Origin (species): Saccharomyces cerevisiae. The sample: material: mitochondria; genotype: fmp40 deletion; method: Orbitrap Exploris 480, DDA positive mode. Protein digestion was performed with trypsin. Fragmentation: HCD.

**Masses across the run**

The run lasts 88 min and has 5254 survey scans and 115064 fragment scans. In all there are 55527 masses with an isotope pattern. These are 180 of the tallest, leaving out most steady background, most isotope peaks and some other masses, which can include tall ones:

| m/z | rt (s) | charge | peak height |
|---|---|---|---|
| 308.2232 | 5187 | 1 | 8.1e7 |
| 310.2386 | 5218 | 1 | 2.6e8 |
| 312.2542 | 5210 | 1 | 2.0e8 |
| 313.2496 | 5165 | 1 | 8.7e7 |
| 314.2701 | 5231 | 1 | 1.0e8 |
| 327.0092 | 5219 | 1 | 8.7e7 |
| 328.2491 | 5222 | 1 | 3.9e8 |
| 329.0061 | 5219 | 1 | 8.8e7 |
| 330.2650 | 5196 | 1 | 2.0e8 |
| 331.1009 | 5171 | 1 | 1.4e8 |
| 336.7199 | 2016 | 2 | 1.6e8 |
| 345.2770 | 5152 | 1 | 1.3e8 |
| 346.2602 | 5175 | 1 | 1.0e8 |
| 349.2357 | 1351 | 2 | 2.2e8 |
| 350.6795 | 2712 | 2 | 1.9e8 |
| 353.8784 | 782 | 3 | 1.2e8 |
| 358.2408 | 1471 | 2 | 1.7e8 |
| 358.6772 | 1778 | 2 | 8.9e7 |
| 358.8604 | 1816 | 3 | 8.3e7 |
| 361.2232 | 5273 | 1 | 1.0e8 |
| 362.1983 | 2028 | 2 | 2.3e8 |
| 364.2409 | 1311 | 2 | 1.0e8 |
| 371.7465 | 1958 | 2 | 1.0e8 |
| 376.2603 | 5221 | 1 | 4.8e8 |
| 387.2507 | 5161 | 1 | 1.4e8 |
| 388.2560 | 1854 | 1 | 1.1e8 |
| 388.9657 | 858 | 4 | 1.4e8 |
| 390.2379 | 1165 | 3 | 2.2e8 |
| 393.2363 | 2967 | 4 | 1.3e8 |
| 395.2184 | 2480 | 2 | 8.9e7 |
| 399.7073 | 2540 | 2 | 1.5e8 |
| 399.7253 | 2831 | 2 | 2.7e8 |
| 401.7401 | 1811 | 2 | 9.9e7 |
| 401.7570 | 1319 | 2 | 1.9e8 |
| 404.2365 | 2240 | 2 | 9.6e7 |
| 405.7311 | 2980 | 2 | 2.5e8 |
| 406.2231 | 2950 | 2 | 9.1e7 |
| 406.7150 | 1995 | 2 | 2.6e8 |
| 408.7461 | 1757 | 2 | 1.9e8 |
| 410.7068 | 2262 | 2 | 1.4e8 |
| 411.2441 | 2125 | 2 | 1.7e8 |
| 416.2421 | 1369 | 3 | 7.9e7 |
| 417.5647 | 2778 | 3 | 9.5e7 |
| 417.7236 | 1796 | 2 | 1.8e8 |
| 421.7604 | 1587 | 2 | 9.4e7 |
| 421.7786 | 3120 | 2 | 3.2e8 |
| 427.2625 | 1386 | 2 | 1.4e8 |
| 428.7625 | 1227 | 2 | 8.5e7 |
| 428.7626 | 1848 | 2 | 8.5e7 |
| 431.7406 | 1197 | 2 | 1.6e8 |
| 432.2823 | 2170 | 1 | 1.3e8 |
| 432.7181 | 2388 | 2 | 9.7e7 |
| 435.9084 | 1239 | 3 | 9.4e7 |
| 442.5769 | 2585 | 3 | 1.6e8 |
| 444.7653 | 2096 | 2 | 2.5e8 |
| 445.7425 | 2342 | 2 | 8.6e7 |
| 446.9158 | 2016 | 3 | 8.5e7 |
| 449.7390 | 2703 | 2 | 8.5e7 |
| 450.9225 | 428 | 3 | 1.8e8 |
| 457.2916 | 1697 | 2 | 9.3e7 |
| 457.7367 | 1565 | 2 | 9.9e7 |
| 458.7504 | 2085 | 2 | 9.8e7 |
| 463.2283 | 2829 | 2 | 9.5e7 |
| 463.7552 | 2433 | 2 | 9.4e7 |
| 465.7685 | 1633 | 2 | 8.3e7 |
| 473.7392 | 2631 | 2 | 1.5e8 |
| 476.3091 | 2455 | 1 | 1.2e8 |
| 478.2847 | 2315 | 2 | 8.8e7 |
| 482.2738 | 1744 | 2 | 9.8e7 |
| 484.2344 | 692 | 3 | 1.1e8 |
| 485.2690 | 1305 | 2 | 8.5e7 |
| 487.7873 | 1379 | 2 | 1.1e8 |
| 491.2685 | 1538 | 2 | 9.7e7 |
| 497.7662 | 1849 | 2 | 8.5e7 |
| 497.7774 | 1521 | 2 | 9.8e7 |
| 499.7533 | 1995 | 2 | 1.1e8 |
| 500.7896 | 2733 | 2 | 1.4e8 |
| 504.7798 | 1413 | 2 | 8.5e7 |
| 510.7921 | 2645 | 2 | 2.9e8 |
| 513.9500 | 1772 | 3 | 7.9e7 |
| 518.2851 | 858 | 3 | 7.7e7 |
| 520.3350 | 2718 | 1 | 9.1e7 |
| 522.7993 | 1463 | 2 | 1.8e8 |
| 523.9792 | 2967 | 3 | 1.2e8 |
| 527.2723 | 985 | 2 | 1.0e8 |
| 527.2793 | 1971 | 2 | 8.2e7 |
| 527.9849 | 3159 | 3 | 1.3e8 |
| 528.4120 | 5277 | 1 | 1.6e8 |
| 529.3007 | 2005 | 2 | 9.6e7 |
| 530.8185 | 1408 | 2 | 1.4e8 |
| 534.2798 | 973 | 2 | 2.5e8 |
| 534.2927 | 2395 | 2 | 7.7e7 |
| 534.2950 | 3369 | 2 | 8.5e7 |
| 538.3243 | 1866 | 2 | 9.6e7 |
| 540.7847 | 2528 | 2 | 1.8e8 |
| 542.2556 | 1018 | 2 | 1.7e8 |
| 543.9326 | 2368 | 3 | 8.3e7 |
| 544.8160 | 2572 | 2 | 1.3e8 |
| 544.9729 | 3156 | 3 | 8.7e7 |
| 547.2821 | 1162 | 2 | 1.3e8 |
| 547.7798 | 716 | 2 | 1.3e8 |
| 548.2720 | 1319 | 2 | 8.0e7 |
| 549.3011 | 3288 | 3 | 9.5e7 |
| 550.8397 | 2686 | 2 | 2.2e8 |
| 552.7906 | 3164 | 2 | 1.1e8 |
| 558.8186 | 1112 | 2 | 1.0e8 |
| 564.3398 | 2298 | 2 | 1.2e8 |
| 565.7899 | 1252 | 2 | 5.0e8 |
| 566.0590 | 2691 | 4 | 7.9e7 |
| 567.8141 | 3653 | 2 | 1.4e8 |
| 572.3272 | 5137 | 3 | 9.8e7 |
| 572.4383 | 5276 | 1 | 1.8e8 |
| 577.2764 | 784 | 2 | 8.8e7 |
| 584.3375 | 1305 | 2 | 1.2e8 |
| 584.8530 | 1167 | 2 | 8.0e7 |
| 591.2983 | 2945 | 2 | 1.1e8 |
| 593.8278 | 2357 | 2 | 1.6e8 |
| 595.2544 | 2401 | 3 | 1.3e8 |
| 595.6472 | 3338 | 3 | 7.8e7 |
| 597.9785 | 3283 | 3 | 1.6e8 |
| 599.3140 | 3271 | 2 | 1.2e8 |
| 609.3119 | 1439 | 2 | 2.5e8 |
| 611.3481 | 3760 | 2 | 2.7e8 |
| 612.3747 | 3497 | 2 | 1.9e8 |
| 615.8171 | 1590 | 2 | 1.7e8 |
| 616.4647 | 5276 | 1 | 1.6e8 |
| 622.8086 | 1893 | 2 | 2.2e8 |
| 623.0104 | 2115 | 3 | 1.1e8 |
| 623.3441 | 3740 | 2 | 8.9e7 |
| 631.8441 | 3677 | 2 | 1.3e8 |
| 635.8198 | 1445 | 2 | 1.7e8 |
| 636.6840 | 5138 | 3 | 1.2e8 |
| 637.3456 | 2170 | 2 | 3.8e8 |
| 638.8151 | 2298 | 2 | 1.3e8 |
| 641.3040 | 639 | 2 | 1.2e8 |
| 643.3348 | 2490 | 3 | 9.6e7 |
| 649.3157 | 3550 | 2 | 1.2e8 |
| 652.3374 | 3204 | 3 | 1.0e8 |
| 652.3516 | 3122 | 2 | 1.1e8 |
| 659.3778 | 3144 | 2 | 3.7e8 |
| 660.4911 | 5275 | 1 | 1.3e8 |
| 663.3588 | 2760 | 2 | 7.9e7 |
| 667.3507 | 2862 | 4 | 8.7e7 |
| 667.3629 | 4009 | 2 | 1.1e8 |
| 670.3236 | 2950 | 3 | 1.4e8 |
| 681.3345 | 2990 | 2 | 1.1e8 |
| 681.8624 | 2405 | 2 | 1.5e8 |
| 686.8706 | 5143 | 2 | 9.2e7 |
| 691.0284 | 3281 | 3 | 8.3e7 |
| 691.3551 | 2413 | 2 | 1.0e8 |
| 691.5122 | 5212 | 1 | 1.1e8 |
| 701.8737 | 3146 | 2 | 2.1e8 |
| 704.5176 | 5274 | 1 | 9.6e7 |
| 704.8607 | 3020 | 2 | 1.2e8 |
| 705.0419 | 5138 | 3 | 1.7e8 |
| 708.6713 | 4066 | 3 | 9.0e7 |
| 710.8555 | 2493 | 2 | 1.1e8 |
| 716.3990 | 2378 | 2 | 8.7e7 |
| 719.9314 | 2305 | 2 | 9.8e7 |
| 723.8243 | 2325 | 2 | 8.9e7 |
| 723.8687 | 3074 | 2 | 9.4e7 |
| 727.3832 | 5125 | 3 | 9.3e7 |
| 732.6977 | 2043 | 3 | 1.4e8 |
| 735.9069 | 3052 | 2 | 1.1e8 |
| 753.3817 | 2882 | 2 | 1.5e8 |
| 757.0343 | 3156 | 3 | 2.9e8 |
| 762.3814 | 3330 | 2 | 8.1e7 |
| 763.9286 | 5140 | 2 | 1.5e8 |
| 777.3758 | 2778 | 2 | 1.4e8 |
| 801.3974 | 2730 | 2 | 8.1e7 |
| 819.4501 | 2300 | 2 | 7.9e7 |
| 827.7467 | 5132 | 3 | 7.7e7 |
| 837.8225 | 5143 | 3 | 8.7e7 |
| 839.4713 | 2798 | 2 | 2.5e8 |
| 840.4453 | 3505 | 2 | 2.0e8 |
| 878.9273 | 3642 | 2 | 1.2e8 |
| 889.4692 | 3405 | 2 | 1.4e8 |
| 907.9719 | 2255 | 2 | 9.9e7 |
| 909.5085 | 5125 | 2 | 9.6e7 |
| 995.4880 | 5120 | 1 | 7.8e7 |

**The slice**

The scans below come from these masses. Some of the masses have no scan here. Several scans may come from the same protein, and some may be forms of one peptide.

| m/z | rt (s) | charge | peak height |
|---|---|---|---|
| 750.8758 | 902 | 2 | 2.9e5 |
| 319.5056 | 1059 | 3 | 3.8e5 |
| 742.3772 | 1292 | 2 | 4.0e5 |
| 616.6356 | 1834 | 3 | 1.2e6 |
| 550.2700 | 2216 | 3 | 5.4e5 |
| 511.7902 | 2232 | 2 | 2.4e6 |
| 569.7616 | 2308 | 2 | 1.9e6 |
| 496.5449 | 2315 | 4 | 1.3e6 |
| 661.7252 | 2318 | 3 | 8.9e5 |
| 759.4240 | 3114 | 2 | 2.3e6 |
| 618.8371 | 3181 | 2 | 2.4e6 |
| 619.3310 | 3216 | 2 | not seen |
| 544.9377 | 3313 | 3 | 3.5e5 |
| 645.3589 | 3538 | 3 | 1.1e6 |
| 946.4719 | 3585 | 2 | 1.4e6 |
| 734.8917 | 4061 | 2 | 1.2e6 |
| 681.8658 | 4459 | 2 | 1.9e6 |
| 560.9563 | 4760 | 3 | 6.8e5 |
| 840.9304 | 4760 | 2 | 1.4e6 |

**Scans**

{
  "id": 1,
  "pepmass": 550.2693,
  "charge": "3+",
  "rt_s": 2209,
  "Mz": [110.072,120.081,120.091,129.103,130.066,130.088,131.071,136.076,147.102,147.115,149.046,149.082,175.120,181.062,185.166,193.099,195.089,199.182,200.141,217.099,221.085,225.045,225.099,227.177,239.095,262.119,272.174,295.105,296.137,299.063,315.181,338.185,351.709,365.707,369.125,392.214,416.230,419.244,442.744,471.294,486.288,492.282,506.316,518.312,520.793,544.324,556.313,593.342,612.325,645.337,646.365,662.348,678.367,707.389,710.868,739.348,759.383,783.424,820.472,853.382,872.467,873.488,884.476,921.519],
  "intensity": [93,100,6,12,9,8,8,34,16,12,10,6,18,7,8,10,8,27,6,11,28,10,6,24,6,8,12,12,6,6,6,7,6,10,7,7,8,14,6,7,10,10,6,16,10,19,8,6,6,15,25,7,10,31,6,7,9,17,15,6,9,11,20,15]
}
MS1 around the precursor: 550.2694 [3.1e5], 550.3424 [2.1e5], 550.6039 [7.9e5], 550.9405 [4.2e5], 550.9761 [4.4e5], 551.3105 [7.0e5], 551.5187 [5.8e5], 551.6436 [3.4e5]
Annotated peaks: 175.120 [y1 +R], 272.174 [y2 +P], 419.244 [y3 +F], 518.312 [y4 +V], 646.365 [y5 +Q], 783.424 [y6 +H], 392.214 [y6^2], 884.476 [y7 +T], 442.744 [y7^2], 556.313 [y9^2 +NI], 262.119 [b2 +FN], 315.181 [y5-NH3^2], 612.325 [y10-NH3^2], 110.072 [imm H], 120.081 [imm F]
Match: FNM[+15.9949]ENITHQVFPR - confident, 99%
Probable second peptide in the scan: TGHALLHTLYGQALR, 3+, precursor 550.98. Ions: 296.137 [b3], 544.324 [y5], 593.342 [b6], 707.389 [y6], 820.472 [y7], 921.519 [y8]

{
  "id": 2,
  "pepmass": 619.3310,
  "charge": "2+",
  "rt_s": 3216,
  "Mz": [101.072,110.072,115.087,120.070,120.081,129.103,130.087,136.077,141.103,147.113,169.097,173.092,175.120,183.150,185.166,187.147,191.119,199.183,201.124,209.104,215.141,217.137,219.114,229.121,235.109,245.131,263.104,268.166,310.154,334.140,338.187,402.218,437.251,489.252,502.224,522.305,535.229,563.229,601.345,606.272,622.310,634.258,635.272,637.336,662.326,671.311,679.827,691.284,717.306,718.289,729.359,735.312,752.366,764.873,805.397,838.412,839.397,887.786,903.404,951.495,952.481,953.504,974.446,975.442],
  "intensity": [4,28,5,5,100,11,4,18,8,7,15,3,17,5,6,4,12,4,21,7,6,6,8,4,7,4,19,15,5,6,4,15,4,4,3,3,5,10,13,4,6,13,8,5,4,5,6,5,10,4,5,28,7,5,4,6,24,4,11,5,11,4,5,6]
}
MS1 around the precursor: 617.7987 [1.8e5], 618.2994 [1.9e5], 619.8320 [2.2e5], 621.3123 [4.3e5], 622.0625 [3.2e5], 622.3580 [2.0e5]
Annotated peaks: 175.120 [y1 +R], 522.305 [y4 +FSI], 637.336 [y5 +D], 752.366 [y6 +N[+0.9840]], 839.397 [y7 +S], 952.481 [y8 +L], 173.092 [b2 +AT], 268.166 [b3-H2O], 120.081 [imm F]
Match: ATILSN[+0.9840]DFSIR - confident, 99%

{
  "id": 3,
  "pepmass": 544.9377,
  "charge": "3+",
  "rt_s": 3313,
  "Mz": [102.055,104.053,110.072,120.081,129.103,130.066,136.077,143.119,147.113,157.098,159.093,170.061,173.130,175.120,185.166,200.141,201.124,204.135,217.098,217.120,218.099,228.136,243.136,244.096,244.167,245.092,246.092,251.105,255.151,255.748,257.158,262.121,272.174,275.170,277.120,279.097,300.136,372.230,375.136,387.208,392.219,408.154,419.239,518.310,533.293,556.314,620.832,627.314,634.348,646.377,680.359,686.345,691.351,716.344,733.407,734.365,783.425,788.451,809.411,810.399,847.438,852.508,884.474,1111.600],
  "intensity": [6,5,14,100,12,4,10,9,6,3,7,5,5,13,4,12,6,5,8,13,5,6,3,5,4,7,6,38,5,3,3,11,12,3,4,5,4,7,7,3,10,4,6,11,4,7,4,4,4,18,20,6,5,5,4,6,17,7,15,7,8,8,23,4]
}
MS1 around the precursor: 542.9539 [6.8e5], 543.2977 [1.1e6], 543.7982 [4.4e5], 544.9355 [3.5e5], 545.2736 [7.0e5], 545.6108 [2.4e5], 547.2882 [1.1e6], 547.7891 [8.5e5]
Compared with scan 1, the neutral mass is about 15.99 Da lighter. Recurring here: that scan's y2, y3, y4, y5, y6, y6^2, y7 and y9^2.
Annotated peaks: 175.120 [y1 +R], 272.174 [y2 +P], 419.239 [y3 +F], 518.310 [y4 +V], 646.377 [y5 +Q], 783.425 [y6 +H], 392.219 [y6^2], 884.474 [y7 +T], 1111.600 [y9 +NI], 556.314 [y9^2], 620.832 [y10^2 +E], 686.345 [y11^2 +M], 262.121 [b2 +FN], 255.151 [y2-NH3], 734.365 [y12-H2O^2], 245.092 [b2-NH3], 200.141 [internal NI-CO], 218.099 [internal NM-CO], 228.136 [internal NI], 244.096 [internal EN], 246.092 [internal NM], 375.136 [internal NME], 102.055 [imm E], 104.053 [imm M], 110.072 [imm H], 120.081 [imm F]
Match: FNMENITHQVFPR - confident, 99%

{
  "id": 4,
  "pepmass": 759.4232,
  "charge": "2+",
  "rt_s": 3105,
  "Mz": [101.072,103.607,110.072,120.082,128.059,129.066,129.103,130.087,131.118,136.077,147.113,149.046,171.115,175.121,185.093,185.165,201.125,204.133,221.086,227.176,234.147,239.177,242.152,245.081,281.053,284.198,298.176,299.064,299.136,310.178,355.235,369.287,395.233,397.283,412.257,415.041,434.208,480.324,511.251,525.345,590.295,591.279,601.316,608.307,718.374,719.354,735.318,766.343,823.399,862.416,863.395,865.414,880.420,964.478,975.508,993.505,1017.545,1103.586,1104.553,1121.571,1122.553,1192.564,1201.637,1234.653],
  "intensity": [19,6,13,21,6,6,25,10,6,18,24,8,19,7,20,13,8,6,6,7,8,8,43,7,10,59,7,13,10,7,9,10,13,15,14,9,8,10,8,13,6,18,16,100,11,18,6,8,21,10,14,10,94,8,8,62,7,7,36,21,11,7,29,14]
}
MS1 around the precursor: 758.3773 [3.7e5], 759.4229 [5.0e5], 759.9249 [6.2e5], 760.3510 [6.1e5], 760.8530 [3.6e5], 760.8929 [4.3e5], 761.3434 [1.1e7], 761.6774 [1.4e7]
Annotated peaks: 147.113 [y1 +K], 310.178 [y2 +Y], 511.251 [y4 +SN], 608.307 [y5 +P], 823.399 [y7 +SQ], 880.420 [y8 +G], 993.505 [y9 +I], 1121.571 [y10 +Q], 1234.653 [y11 +L], 171.115 [b2 +LG], 284.198 [b3 +I], 397.283 [b4 +L], 525.345 [b5 +Q], 129.103 [y1-H2O], 130.087 [y1-NH3], 590.295 [y5-H2O], 591.279 [y5-NH3], 862.416 [y8-H2O], 863.395 [y8-NH3], 369.287 [a4], 185.093 [internal PS], 227.176 [internal IL], 242.152 [internal LQ], 299.136 [internal PSN], 355.235 [internal ILQ], 412.257 [internal GILQ], 101.072 [imm Q], 136.077 [imm Y]
Match: LGILQIGSQPSNYK - confident, 99%

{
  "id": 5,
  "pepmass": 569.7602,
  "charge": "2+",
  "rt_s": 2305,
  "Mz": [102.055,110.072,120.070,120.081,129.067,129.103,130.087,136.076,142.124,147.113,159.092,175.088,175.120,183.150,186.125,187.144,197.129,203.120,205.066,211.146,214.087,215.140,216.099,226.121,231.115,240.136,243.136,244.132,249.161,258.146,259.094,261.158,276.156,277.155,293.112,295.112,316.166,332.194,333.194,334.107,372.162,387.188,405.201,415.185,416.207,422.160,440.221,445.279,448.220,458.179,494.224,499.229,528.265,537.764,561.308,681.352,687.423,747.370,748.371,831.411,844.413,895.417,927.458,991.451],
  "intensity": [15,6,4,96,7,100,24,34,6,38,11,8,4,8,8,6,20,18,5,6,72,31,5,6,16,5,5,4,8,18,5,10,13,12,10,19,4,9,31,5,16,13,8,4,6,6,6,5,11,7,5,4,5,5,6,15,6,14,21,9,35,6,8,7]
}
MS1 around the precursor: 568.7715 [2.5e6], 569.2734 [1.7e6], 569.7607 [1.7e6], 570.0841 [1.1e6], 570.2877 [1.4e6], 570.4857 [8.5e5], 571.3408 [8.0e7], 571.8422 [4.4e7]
Annotated peaks: 147.113 [y1 +K], 276.156 [y2 +E], 405.201 [y3 +E], 681.352 [y5 +LY], 844.413 [y6 +Y], 991.451 [y7 +M[+15.9949]], 295.112 [b2 +FM[+15.9949]], 458.179 [b3 +Y], 129.103 [y1-H2O], 130.087 [y1-NH3], 258.146 [y2-H2O], 387.188 [y3-H2O], 231.115 [b2-CH4SO], 537.764 [prec-CH4SO^2], 422.160 [internal YEE], 440.221 [internal YLY], 102.055 [imm E], 120.081 [imm F], 136.076 [imm Y]
Match: FM[+15.9949]YLYEEK - confident, 99%

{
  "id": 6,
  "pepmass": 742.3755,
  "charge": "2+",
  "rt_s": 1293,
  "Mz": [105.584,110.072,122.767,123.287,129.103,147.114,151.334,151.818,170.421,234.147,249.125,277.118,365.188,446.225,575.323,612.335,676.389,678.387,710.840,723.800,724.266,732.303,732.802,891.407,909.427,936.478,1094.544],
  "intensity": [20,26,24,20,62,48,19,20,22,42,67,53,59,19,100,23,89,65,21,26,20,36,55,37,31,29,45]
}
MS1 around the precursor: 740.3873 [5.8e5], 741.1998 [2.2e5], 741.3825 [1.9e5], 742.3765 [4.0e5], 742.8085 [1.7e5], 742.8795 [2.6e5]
Annotated peaks: 147.114 [y1 +K], 234.147 [y2 +S], 365.188 [y3 +M], 575.323 [y5 +PL], 936.478 [y8 +HSH], 1094.544 [y10 +GT], 277.118 [b2 +EF], 909.427 [b8], 129.103 [y1-H2O], 891.407 [b8-H2O], 249.125 [a2], 110.072 [imm H]
Match: EFLGTHSHPLMSK - confident, 99%

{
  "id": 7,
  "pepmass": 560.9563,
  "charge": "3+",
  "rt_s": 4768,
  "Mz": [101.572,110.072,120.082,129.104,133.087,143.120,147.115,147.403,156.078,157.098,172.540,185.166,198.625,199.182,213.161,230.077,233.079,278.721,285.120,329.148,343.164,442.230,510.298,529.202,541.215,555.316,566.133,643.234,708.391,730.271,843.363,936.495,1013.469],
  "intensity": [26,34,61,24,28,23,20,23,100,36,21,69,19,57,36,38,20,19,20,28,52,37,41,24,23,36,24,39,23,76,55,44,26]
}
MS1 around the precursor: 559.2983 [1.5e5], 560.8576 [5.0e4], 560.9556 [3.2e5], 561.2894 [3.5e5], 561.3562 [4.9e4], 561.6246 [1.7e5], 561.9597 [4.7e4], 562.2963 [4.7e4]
Annotated peaks: 156.078 [y1 +H], 285.120 [y2 +E], 643.234 [y5 +NDE], 730.271 [y6 +S], 843.363 [y7 +L], 1013.469 [y9 +GL], 213.161 [b2 +IV], 442.230 [b4 +DN], 555.316 [b5 +I], 708.391 [b7-NH3], 185.166 [a2], 230.077 [internal DN], 329.148 [internal VDN], 343.164 [internal DNI], 110.072 [imm H]
Match: IVDNIIGLLSNDEEH - confident, 99%

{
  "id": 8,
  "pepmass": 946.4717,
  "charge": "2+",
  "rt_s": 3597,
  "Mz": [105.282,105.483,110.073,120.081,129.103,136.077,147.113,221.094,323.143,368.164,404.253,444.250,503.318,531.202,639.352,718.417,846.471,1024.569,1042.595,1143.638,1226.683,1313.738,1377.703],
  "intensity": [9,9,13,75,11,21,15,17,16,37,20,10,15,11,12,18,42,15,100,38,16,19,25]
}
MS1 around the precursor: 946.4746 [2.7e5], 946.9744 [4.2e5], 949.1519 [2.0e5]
Annotated peaks: 147.113 [y1 +K], 404.253 [y4 +GSI], 503.318 [y5 +V], 718.417 [y7 +TN], 846.471 [y9 +GA], 1042.595 [y11 +PV], 1143.638 [y12 +T], 1377.703 [y14 +SM[+15.9949]], 221.094 [b2 +YG], 368.164 [b3 +F], 129.103 [y1-H2O], 1024.569 [y11-H2O], 1226.683 [y13-CH4SO], 120.081 [imm F], 136.077 [imm Y]
Match: YGFFSM[+15.9949]TPVGATNVGSIK - confident, 99%

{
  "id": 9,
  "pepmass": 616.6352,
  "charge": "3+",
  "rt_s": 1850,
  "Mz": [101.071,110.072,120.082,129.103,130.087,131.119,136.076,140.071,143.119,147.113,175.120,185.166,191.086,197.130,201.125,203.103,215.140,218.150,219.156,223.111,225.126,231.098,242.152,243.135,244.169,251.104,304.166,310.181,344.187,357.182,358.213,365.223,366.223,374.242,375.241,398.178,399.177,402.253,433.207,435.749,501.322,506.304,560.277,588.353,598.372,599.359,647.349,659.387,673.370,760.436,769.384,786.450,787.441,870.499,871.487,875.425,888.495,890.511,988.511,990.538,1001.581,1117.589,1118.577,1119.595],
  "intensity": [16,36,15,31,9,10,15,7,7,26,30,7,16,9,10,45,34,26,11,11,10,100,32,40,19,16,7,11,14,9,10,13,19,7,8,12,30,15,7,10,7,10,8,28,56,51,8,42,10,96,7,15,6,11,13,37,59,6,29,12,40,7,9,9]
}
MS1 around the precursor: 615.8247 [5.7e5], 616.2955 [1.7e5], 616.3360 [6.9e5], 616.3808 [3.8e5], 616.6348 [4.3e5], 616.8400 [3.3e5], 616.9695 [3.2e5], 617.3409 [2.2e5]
Annotated peaks: 147.113 [y1 +K], 310.181 [y2 +Y], 506.304 [y4 +PV], 990.538 [y8], 1119.595 [y9 +E], 129.103 [y1-H2O], 130.087 [y1-NH3], 191.086 [a2], 110.072 [imm H], 136.076 [imm Y]
Match: M[+15.9949]AGSDIHEALHYPVYK via the M+1 peak - possible, 55%

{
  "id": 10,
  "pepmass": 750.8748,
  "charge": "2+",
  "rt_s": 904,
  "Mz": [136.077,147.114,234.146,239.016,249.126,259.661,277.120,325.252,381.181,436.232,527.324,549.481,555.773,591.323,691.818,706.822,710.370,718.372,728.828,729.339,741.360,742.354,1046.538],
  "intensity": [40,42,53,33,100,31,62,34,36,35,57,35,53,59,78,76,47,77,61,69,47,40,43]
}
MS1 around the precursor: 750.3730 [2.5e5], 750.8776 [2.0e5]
Annotated peaks: 147.114 [y1 +K], 234.146 [y2 +S], 381.181 [y3 +M[+15.9949]], 591.323 [y5 +PL], 555.773 [y10^2], 277.120 [b2 +EF], 527.324 [y5-CH4SO], 710.370 [y6-H2O], 1046.538 [y10-CH4SO], 249.126 [a2], 718.372 [prec-CH4SO^2], 741.360 [prec-H2O^2]
Match: EFLGTHSHPLM[+15.9949]SK via the M+1 peak - confident, 99%

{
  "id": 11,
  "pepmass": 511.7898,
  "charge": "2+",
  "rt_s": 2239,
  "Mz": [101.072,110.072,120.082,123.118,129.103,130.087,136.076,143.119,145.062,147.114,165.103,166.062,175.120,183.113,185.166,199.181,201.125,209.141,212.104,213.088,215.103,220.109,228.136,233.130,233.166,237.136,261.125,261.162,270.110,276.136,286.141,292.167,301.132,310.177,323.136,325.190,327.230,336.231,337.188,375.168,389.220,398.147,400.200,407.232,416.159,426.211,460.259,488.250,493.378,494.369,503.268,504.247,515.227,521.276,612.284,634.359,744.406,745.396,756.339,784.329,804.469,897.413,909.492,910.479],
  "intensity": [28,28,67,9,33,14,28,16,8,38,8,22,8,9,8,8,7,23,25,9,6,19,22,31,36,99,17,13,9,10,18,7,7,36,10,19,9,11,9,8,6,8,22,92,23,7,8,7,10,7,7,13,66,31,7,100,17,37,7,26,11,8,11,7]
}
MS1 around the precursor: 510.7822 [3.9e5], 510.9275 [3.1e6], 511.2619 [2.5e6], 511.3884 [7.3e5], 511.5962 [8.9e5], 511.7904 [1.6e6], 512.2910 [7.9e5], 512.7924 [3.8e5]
Annotated peaks: 147.114 [y1 +K], 310.177 [y2 +Y], 634.359 [y5 +PNL], 909.492 [y7 +FQ], 261.162 [b2 +IF], 389.220 [b3 +Q], 129.103 [y1-H2O], 130.087 [y1-NH3], 292.167 [y2-H2O], 745.396 [y6-NH3], 233.166 [a2], 325.190 [internal PNL], 488.250 [internal PNLY], 101.072 [imm Q], 120.082 [imm F], 136.076 [imm Y]
Match: IFQPNLYK - confident, 99%

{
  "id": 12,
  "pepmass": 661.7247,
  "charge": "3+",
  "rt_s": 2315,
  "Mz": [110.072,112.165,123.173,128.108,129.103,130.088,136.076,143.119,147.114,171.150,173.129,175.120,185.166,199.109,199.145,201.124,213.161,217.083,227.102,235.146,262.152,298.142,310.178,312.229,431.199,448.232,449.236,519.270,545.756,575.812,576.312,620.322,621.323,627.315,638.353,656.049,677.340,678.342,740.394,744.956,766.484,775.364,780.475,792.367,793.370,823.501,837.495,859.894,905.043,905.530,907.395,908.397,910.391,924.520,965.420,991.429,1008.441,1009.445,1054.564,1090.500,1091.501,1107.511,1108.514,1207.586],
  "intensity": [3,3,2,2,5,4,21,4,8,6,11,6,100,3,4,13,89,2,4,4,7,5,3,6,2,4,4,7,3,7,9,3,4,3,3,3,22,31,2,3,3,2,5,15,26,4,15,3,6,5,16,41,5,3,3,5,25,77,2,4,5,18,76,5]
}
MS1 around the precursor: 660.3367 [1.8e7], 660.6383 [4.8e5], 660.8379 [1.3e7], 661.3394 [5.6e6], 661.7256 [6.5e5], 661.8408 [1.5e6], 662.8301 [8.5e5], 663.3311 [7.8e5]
Annotated peaks: 147.114 [y1 +K], 310.178 [y2 +Y], 744.956 [b13^2], 780.475 [b14^2 +A], 837.495 [b15^2 +N], 129.103 [y1-H2O], 130.088 [y1-NH3], 678.342 [y6-NH3], 656.049 [prec-NH3^3], 136.076 [imm Y]
Match: VNRPIQLRPITLSANYK - probable, 90%
Probable second peptide in the scan: LVVTDDGTAWSR, 2+, precursor 660.34. Ions: 175.120 [y1], 213.161 [b2], 262.152 [y2], 312.229 [b3], 448.232 [y3], 519.270 [y4], 620.322 [y5], 677.340 [y6], 792.367 [y7], 907.395 [y8], 1008.441 [y9], 1107.511 [y10]

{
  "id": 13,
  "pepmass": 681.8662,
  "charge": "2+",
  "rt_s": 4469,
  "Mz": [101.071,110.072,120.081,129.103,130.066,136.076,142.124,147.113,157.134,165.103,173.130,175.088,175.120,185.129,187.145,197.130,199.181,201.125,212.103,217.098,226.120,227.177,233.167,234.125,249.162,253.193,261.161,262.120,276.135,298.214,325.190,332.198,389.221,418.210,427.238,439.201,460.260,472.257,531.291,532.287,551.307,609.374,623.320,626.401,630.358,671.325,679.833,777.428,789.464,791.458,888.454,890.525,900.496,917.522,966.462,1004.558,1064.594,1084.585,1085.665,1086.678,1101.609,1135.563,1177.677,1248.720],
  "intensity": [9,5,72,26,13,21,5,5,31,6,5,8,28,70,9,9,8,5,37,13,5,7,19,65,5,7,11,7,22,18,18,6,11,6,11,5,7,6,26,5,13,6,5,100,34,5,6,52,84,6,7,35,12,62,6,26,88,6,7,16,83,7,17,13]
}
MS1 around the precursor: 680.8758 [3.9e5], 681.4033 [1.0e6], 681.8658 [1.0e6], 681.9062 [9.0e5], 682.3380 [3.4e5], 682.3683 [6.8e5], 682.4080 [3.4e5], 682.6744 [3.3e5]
Annotated peaks: 175.120 [y1 +R], 418.210 [y3 +NE], 531.291 [y4 +L], 630.358 [y5 +V], 777.428 [y6 +F], 389.221 [y6^2], 1004.558 [y8 +NL], 1101.609 [y9 +P], 551.307 [y9^2], 262.120 [b2 +NF], 1084.585 [y9-NH3], 234.125 [a2], 325.190 [internal PNL], 472.257 [internal FPNL], 120.081 [imm F]
Match: NFPNLFVLNER - confident, 99%
Probable second peptide in the scan: IAIFQYPQLLR, 2+, precursor 681.40. Ions: 185.129 [b2], 298.214 [b3], 626.401 [y5], 789.464 [y6], 917.522 [y7], 1064.594 [y8], 1177.677 [y9], 1248.720 [y10]

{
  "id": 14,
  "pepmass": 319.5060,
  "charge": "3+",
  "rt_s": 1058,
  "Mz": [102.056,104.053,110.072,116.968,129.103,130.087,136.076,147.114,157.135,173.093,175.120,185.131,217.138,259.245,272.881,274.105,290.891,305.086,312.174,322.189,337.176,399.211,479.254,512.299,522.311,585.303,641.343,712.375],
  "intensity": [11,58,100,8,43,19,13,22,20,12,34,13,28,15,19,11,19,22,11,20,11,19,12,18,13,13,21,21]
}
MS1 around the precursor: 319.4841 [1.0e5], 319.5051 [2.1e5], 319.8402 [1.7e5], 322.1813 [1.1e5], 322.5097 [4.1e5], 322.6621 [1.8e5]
Annotated peaks: 175.120 [y1 +R], 312.174 [y2 +H], 399.211 [y3 +S], 512.299 [y4 +L], 641.343 [y5 +E], 712.375 [y6 +A], 217.138 [a2], 157.135 [internal LA-CO], 185.131 [internal LA], 102.056 [imm E], 104.053 [imm M], 110.072 [imm H]
Match: MLAELSHR - confident, 99%

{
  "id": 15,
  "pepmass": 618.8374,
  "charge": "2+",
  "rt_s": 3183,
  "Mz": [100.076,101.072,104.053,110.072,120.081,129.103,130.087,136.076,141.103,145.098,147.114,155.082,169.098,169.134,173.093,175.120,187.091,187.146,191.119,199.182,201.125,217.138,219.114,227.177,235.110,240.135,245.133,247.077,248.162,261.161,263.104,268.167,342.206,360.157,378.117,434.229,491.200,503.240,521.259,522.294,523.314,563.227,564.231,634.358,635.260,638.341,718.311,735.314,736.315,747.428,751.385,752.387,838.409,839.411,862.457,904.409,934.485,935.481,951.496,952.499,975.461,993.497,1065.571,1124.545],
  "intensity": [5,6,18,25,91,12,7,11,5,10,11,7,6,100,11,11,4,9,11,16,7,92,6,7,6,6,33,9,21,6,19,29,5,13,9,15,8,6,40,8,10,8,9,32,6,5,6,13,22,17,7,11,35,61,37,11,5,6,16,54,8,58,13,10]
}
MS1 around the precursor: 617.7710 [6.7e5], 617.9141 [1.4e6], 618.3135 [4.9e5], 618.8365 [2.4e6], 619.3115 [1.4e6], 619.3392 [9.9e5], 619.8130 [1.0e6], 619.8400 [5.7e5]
Against scan 2, this peptide measures about 0.99 Da lighter. The peaks in common include that scan's b2 and y1. Moved by the same mass: scan 2's y6 to 751.385, y7 to 838.409, y8 to 951.496.
Annotated peaks: 175.120 [y1 +R], 751.385 [y6], 838.409 [y7 +S], 951.496 [y8 +L], 173.093 [b2 +AT], 155.082 [b2-H2O], 268.167 [b3-H2O], 145.098 [a2], 120.081 [imm F]
Match: ATILSNDFSIR - confident, 99%
Probable second peptide in the scan: LMMDIISGETK, 2+, precursor 619.31. Ions: 147.114 [y1], 245.133 [b2], 248.162 [y2], 434.229 [y4], 491.200 [b4], 521.259 [y5], 747.428 [y7], 862.457 [y8], 993.497 [y9], 1124.545 [y10]

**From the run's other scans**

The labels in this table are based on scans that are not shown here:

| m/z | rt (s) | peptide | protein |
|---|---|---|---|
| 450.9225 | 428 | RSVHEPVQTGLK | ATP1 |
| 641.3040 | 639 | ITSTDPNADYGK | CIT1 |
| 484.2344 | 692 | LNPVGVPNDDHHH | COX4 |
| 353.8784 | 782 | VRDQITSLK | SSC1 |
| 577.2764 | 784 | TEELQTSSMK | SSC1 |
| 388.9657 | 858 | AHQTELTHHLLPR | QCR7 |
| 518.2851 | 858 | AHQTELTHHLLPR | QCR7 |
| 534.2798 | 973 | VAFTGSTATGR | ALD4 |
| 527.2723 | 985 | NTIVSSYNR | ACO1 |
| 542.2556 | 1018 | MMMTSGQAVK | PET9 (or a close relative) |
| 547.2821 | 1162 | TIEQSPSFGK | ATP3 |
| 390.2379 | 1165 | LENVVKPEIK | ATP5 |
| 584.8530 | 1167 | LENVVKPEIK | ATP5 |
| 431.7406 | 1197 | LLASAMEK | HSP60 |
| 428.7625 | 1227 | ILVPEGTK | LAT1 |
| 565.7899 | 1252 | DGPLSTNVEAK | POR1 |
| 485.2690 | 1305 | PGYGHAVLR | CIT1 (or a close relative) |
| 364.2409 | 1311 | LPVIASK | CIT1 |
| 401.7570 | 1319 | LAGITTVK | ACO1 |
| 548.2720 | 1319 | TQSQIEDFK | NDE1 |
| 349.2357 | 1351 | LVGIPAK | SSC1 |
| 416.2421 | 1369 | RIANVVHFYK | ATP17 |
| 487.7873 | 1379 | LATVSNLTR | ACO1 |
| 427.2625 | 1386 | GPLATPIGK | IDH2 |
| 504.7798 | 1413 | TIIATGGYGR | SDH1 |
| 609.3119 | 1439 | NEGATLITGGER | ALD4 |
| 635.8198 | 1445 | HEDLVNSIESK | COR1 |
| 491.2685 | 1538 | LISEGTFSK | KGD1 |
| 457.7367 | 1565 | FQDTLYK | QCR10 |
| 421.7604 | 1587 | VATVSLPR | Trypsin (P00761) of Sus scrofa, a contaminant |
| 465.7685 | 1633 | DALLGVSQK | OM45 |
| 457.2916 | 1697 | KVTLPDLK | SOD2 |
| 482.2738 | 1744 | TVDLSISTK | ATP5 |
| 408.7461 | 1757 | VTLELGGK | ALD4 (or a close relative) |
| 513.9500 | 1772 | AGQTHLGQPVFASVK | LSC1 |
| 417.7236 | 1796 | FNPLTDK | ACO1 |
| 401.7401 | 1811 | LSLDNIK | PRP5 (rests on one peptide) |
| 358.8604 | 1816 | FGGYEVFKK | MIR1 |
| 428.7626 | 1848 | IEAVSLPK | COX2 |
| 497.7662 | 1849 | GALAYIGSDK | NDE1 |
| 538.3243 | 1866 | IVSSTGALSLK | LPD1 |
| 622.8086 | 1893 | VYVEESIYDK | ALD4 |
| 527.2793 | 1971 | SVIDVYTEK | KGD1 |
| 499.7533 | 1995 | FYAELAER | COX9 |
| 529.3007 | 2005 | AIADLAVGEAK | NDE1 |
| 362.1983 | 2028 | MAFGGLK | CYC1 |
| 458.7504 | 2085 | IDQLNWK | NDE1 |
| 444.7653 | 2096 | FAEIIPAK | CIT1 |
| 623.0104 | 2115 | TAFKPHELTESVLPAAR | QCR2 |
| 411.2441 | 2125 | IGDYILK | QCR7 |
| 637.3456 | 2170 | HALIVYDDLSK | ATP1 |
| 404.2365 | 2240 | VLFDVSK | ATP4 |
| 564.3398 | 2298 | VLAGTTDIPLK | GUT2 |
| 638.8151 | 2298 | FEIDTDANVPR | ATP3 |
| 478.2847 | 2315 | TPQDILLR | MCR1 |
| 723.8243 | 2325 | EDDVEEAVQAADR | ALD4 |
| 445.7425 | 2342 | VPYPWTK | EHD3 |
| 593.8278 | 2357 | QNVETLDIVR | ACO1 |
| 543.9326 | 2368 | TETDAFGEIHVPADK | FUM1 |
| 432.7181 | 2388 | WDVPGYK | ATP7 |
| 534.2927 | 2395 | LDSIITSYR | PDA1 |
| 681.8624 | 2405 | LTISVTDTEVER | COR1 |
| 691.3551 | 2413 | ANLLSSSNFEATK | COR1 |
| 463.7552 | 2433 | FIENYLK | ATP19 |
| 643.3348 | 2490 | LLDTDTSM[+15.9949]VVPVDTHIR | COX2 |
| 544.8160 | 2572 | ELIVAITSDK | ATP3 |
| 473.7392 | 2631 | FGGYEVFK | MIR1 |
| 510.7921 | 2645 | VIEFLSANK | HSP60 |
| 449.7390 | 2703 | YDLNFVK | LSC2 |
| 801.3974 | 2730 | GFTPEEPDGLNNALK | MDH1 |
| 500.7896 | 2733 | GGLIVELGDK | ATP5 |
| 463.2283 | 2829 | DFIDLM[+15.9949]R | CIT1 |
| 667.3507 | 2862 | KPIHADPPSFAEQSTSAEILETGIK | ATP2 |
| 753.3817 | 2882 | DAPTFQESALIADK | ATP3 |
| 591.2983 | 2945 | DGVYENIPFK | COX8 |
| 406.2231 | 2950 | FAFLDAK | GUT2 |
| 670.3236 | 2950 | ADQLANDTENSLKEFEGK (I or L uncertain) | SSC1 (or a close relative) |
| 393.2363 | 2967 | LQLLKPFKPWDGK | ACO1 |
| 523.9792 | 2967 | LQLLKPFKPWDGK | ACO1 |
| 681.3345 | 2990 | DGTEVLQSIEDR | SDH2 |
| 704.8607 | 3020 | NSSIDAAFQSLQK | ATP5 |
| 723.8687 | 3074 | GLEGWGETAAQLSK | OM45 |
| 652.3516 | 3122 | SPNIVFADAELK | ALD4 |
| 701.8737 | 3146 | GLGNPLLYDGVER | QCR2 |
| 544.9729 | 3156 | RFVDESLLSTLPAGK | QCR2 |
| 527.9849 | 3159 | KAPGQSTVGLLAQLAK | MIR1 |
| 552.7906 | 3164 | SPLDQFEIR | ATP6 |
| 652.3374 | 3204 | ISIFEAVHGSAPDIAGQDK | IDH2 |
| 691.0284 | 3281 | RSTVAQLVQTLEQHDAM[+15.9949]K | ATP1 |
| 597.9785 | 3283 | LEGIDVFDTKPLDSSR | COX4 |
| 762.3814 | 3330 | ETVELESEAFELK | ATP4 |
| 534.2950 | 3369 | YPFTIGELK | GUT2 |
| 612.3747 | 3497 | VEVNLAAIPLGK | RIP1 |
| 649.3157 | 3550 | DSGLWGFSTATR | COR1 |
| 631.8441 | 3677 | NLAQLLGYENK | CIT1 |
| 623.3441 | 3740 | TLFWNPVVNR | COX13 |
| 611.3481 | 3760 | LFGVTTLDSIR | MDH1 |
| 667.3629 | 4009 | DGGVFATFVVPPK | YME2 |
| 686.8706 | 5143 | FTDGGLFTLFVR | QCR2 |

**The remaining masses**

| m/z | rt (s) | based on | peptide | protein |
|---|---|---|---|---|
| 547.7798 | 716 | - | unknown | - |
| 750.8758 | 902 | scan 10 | EFLGTHSHPLM[+15.9949]SK via the M+1 peak | PSD1 |
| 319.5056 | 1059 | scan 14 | MLAELSHR | NNR2 |
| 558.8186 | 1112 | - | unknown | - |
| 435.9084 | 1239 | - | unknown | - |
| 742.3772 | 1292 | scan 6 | EFLGTHSHPLMSK | PSD1 |
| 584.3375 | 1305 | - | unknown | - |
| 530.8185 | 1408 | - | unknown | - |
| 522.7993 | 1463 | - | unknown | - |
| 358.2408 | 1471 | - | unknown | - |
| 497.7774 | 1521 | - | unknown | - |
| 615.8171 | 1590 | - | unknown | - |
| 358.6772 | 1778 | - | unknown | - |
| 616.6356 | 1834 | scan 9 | M[+15.9949]AGSDIHEALHYPVYK via the M+1 peak (uncertain) | YSC83, if the peptide is right |
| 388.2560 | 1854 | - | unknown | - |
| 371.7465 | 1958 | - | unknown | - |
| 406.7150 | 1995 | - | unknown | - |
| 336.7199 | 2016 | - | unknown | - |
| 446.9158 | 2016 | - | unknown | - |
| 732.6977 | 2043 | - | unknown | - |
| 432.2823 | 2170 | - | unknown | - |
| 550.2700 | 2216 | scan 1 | FNM[+15.9949]ENITHQVFPR | CBP2 |
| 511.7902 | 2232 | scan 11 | IFQPNLYK | CBP2 |
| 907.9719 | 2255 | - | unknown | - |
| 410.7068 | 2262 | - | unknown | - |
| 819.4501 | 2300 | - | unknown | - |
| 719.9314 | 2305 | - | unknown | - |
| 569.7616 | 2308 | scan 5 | FM[+15.9949]YLYEEK | CBP2 |
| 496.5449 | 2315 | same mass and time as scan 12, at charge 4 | VNRPIQLRPITLSANYK | CBP2 |
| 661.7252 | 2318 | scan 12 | VNRPIQLRPITLSANYK | CBP2 |
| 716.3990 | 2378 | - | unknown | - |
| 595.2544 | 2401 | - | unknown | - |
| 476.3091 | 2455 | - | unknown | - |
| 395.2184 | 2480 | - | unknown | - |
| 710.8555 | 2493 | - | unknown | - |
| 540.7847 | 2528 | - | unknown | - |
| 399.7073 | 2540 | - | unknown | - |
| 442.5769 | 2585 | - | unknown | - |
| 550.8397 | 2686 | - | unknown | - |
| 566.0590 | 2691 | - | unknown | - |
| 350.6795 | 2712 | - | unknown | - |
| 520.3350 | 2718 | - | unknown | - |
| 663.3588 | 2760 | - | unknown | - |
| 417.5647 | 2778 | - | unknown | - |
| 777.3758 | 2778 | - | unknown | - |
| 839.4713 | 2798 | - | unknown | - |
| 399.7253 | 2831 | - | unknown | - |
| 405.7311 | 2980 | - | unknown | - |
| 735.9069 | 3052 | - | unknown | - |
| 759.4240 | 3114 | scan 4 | LGILQIGSQPSNYK | YSC83 |
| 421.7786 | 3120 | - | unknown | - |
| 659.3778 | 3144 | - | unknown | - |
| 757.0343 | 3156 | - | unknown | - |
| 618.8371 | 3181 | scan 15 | ATILSNDFSIR | CBP2 |
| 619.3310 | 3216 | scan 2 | ATILSN[+0.9840]DFSIR | CBP2 |
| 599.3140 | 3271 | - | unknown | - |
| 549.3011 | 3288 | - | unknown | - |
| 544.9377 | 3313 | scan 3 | FNMENITHQVFPR | CBP2 |
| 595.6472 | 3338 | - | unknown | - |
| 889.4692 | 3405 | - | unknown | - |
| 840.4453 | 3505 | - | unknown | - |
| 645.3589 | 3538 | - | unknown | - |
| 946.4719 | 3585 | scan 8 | YGFFSM[+15.9949]TPVGATNVGSIK | PSD1 |
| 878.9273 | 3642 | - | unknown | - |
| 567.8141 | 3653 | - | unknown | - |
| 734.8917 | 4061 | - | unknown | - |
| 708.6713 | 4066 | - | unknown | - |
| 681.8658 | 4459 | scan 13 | NFPNLFVLNER | PSD1 |
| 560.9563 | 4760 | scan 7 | IVDNIIGLLSNDEEH | CBP2 |
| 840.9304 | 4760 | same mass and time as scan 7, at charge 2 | IVDNIIGLLSNDEEH | CBP2 |
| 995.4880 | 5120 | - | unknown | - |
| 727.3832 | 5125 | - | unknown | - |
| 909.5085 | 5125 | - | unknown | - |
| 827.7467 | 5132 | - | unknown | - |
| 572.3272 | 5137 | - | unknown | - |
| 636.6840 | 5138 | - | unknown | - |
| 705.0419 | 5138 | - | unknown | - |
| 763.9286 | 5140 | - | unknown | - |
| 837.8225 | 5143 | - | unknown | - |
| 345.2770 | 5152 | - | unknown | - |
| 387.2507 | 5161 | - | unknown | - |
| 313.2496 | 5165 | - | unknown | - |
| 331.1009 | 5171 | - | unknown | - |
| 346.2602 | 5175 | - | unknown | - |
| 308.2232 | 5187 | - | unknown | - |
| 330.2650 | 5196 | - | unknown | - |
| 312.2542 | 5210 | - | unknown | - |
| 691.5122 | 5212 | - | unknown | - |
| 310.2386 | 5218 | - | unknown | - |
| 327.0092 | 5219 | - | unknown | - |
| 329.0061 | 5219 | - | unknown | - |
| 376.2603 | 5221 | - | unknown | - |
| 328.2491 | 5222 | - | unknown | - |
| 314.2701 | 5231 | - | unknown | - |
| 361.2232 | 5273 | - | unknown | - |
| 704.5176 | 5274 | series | probably an ethoxylated polymer, in a series 44.026 Da apart in neutral mass | - |
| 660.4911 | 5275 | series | probably an ethoxylated polymer, in a series 44.026 Da apart in neutral mass | - |
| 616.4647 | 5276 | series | probably an ethoxylated polymer, in a series 44.026 Da apart in neutral mass | - |
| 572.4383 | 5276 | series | probably an ethoxylated polymer, in a series 44.026 Da apart in neutral mass | - |
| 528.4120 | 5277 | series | probably an ethoxylated polymer, in a series 44.026 Da apart in neutral mass | - |

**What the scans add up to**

- Scans 1, 2, 3, 5, 7, 11, 12 and 15: 6 peptides of Cytochrome B pre-mRNA-processing protein 2 (CBP2, P03874). These scans cover residues 25-37, 316-326, 456-463, 524-540, 594-601 and 616-630 of its 630 residues.
- Scans 6, 8, 10 and 13: 3 peptides of Phosphatidylserine decarboxylase proenzyme 1, mitochondrial (PSD1, P39006). These scans cover residues 238-250, 375-385 and 394-411 of its 500 residues.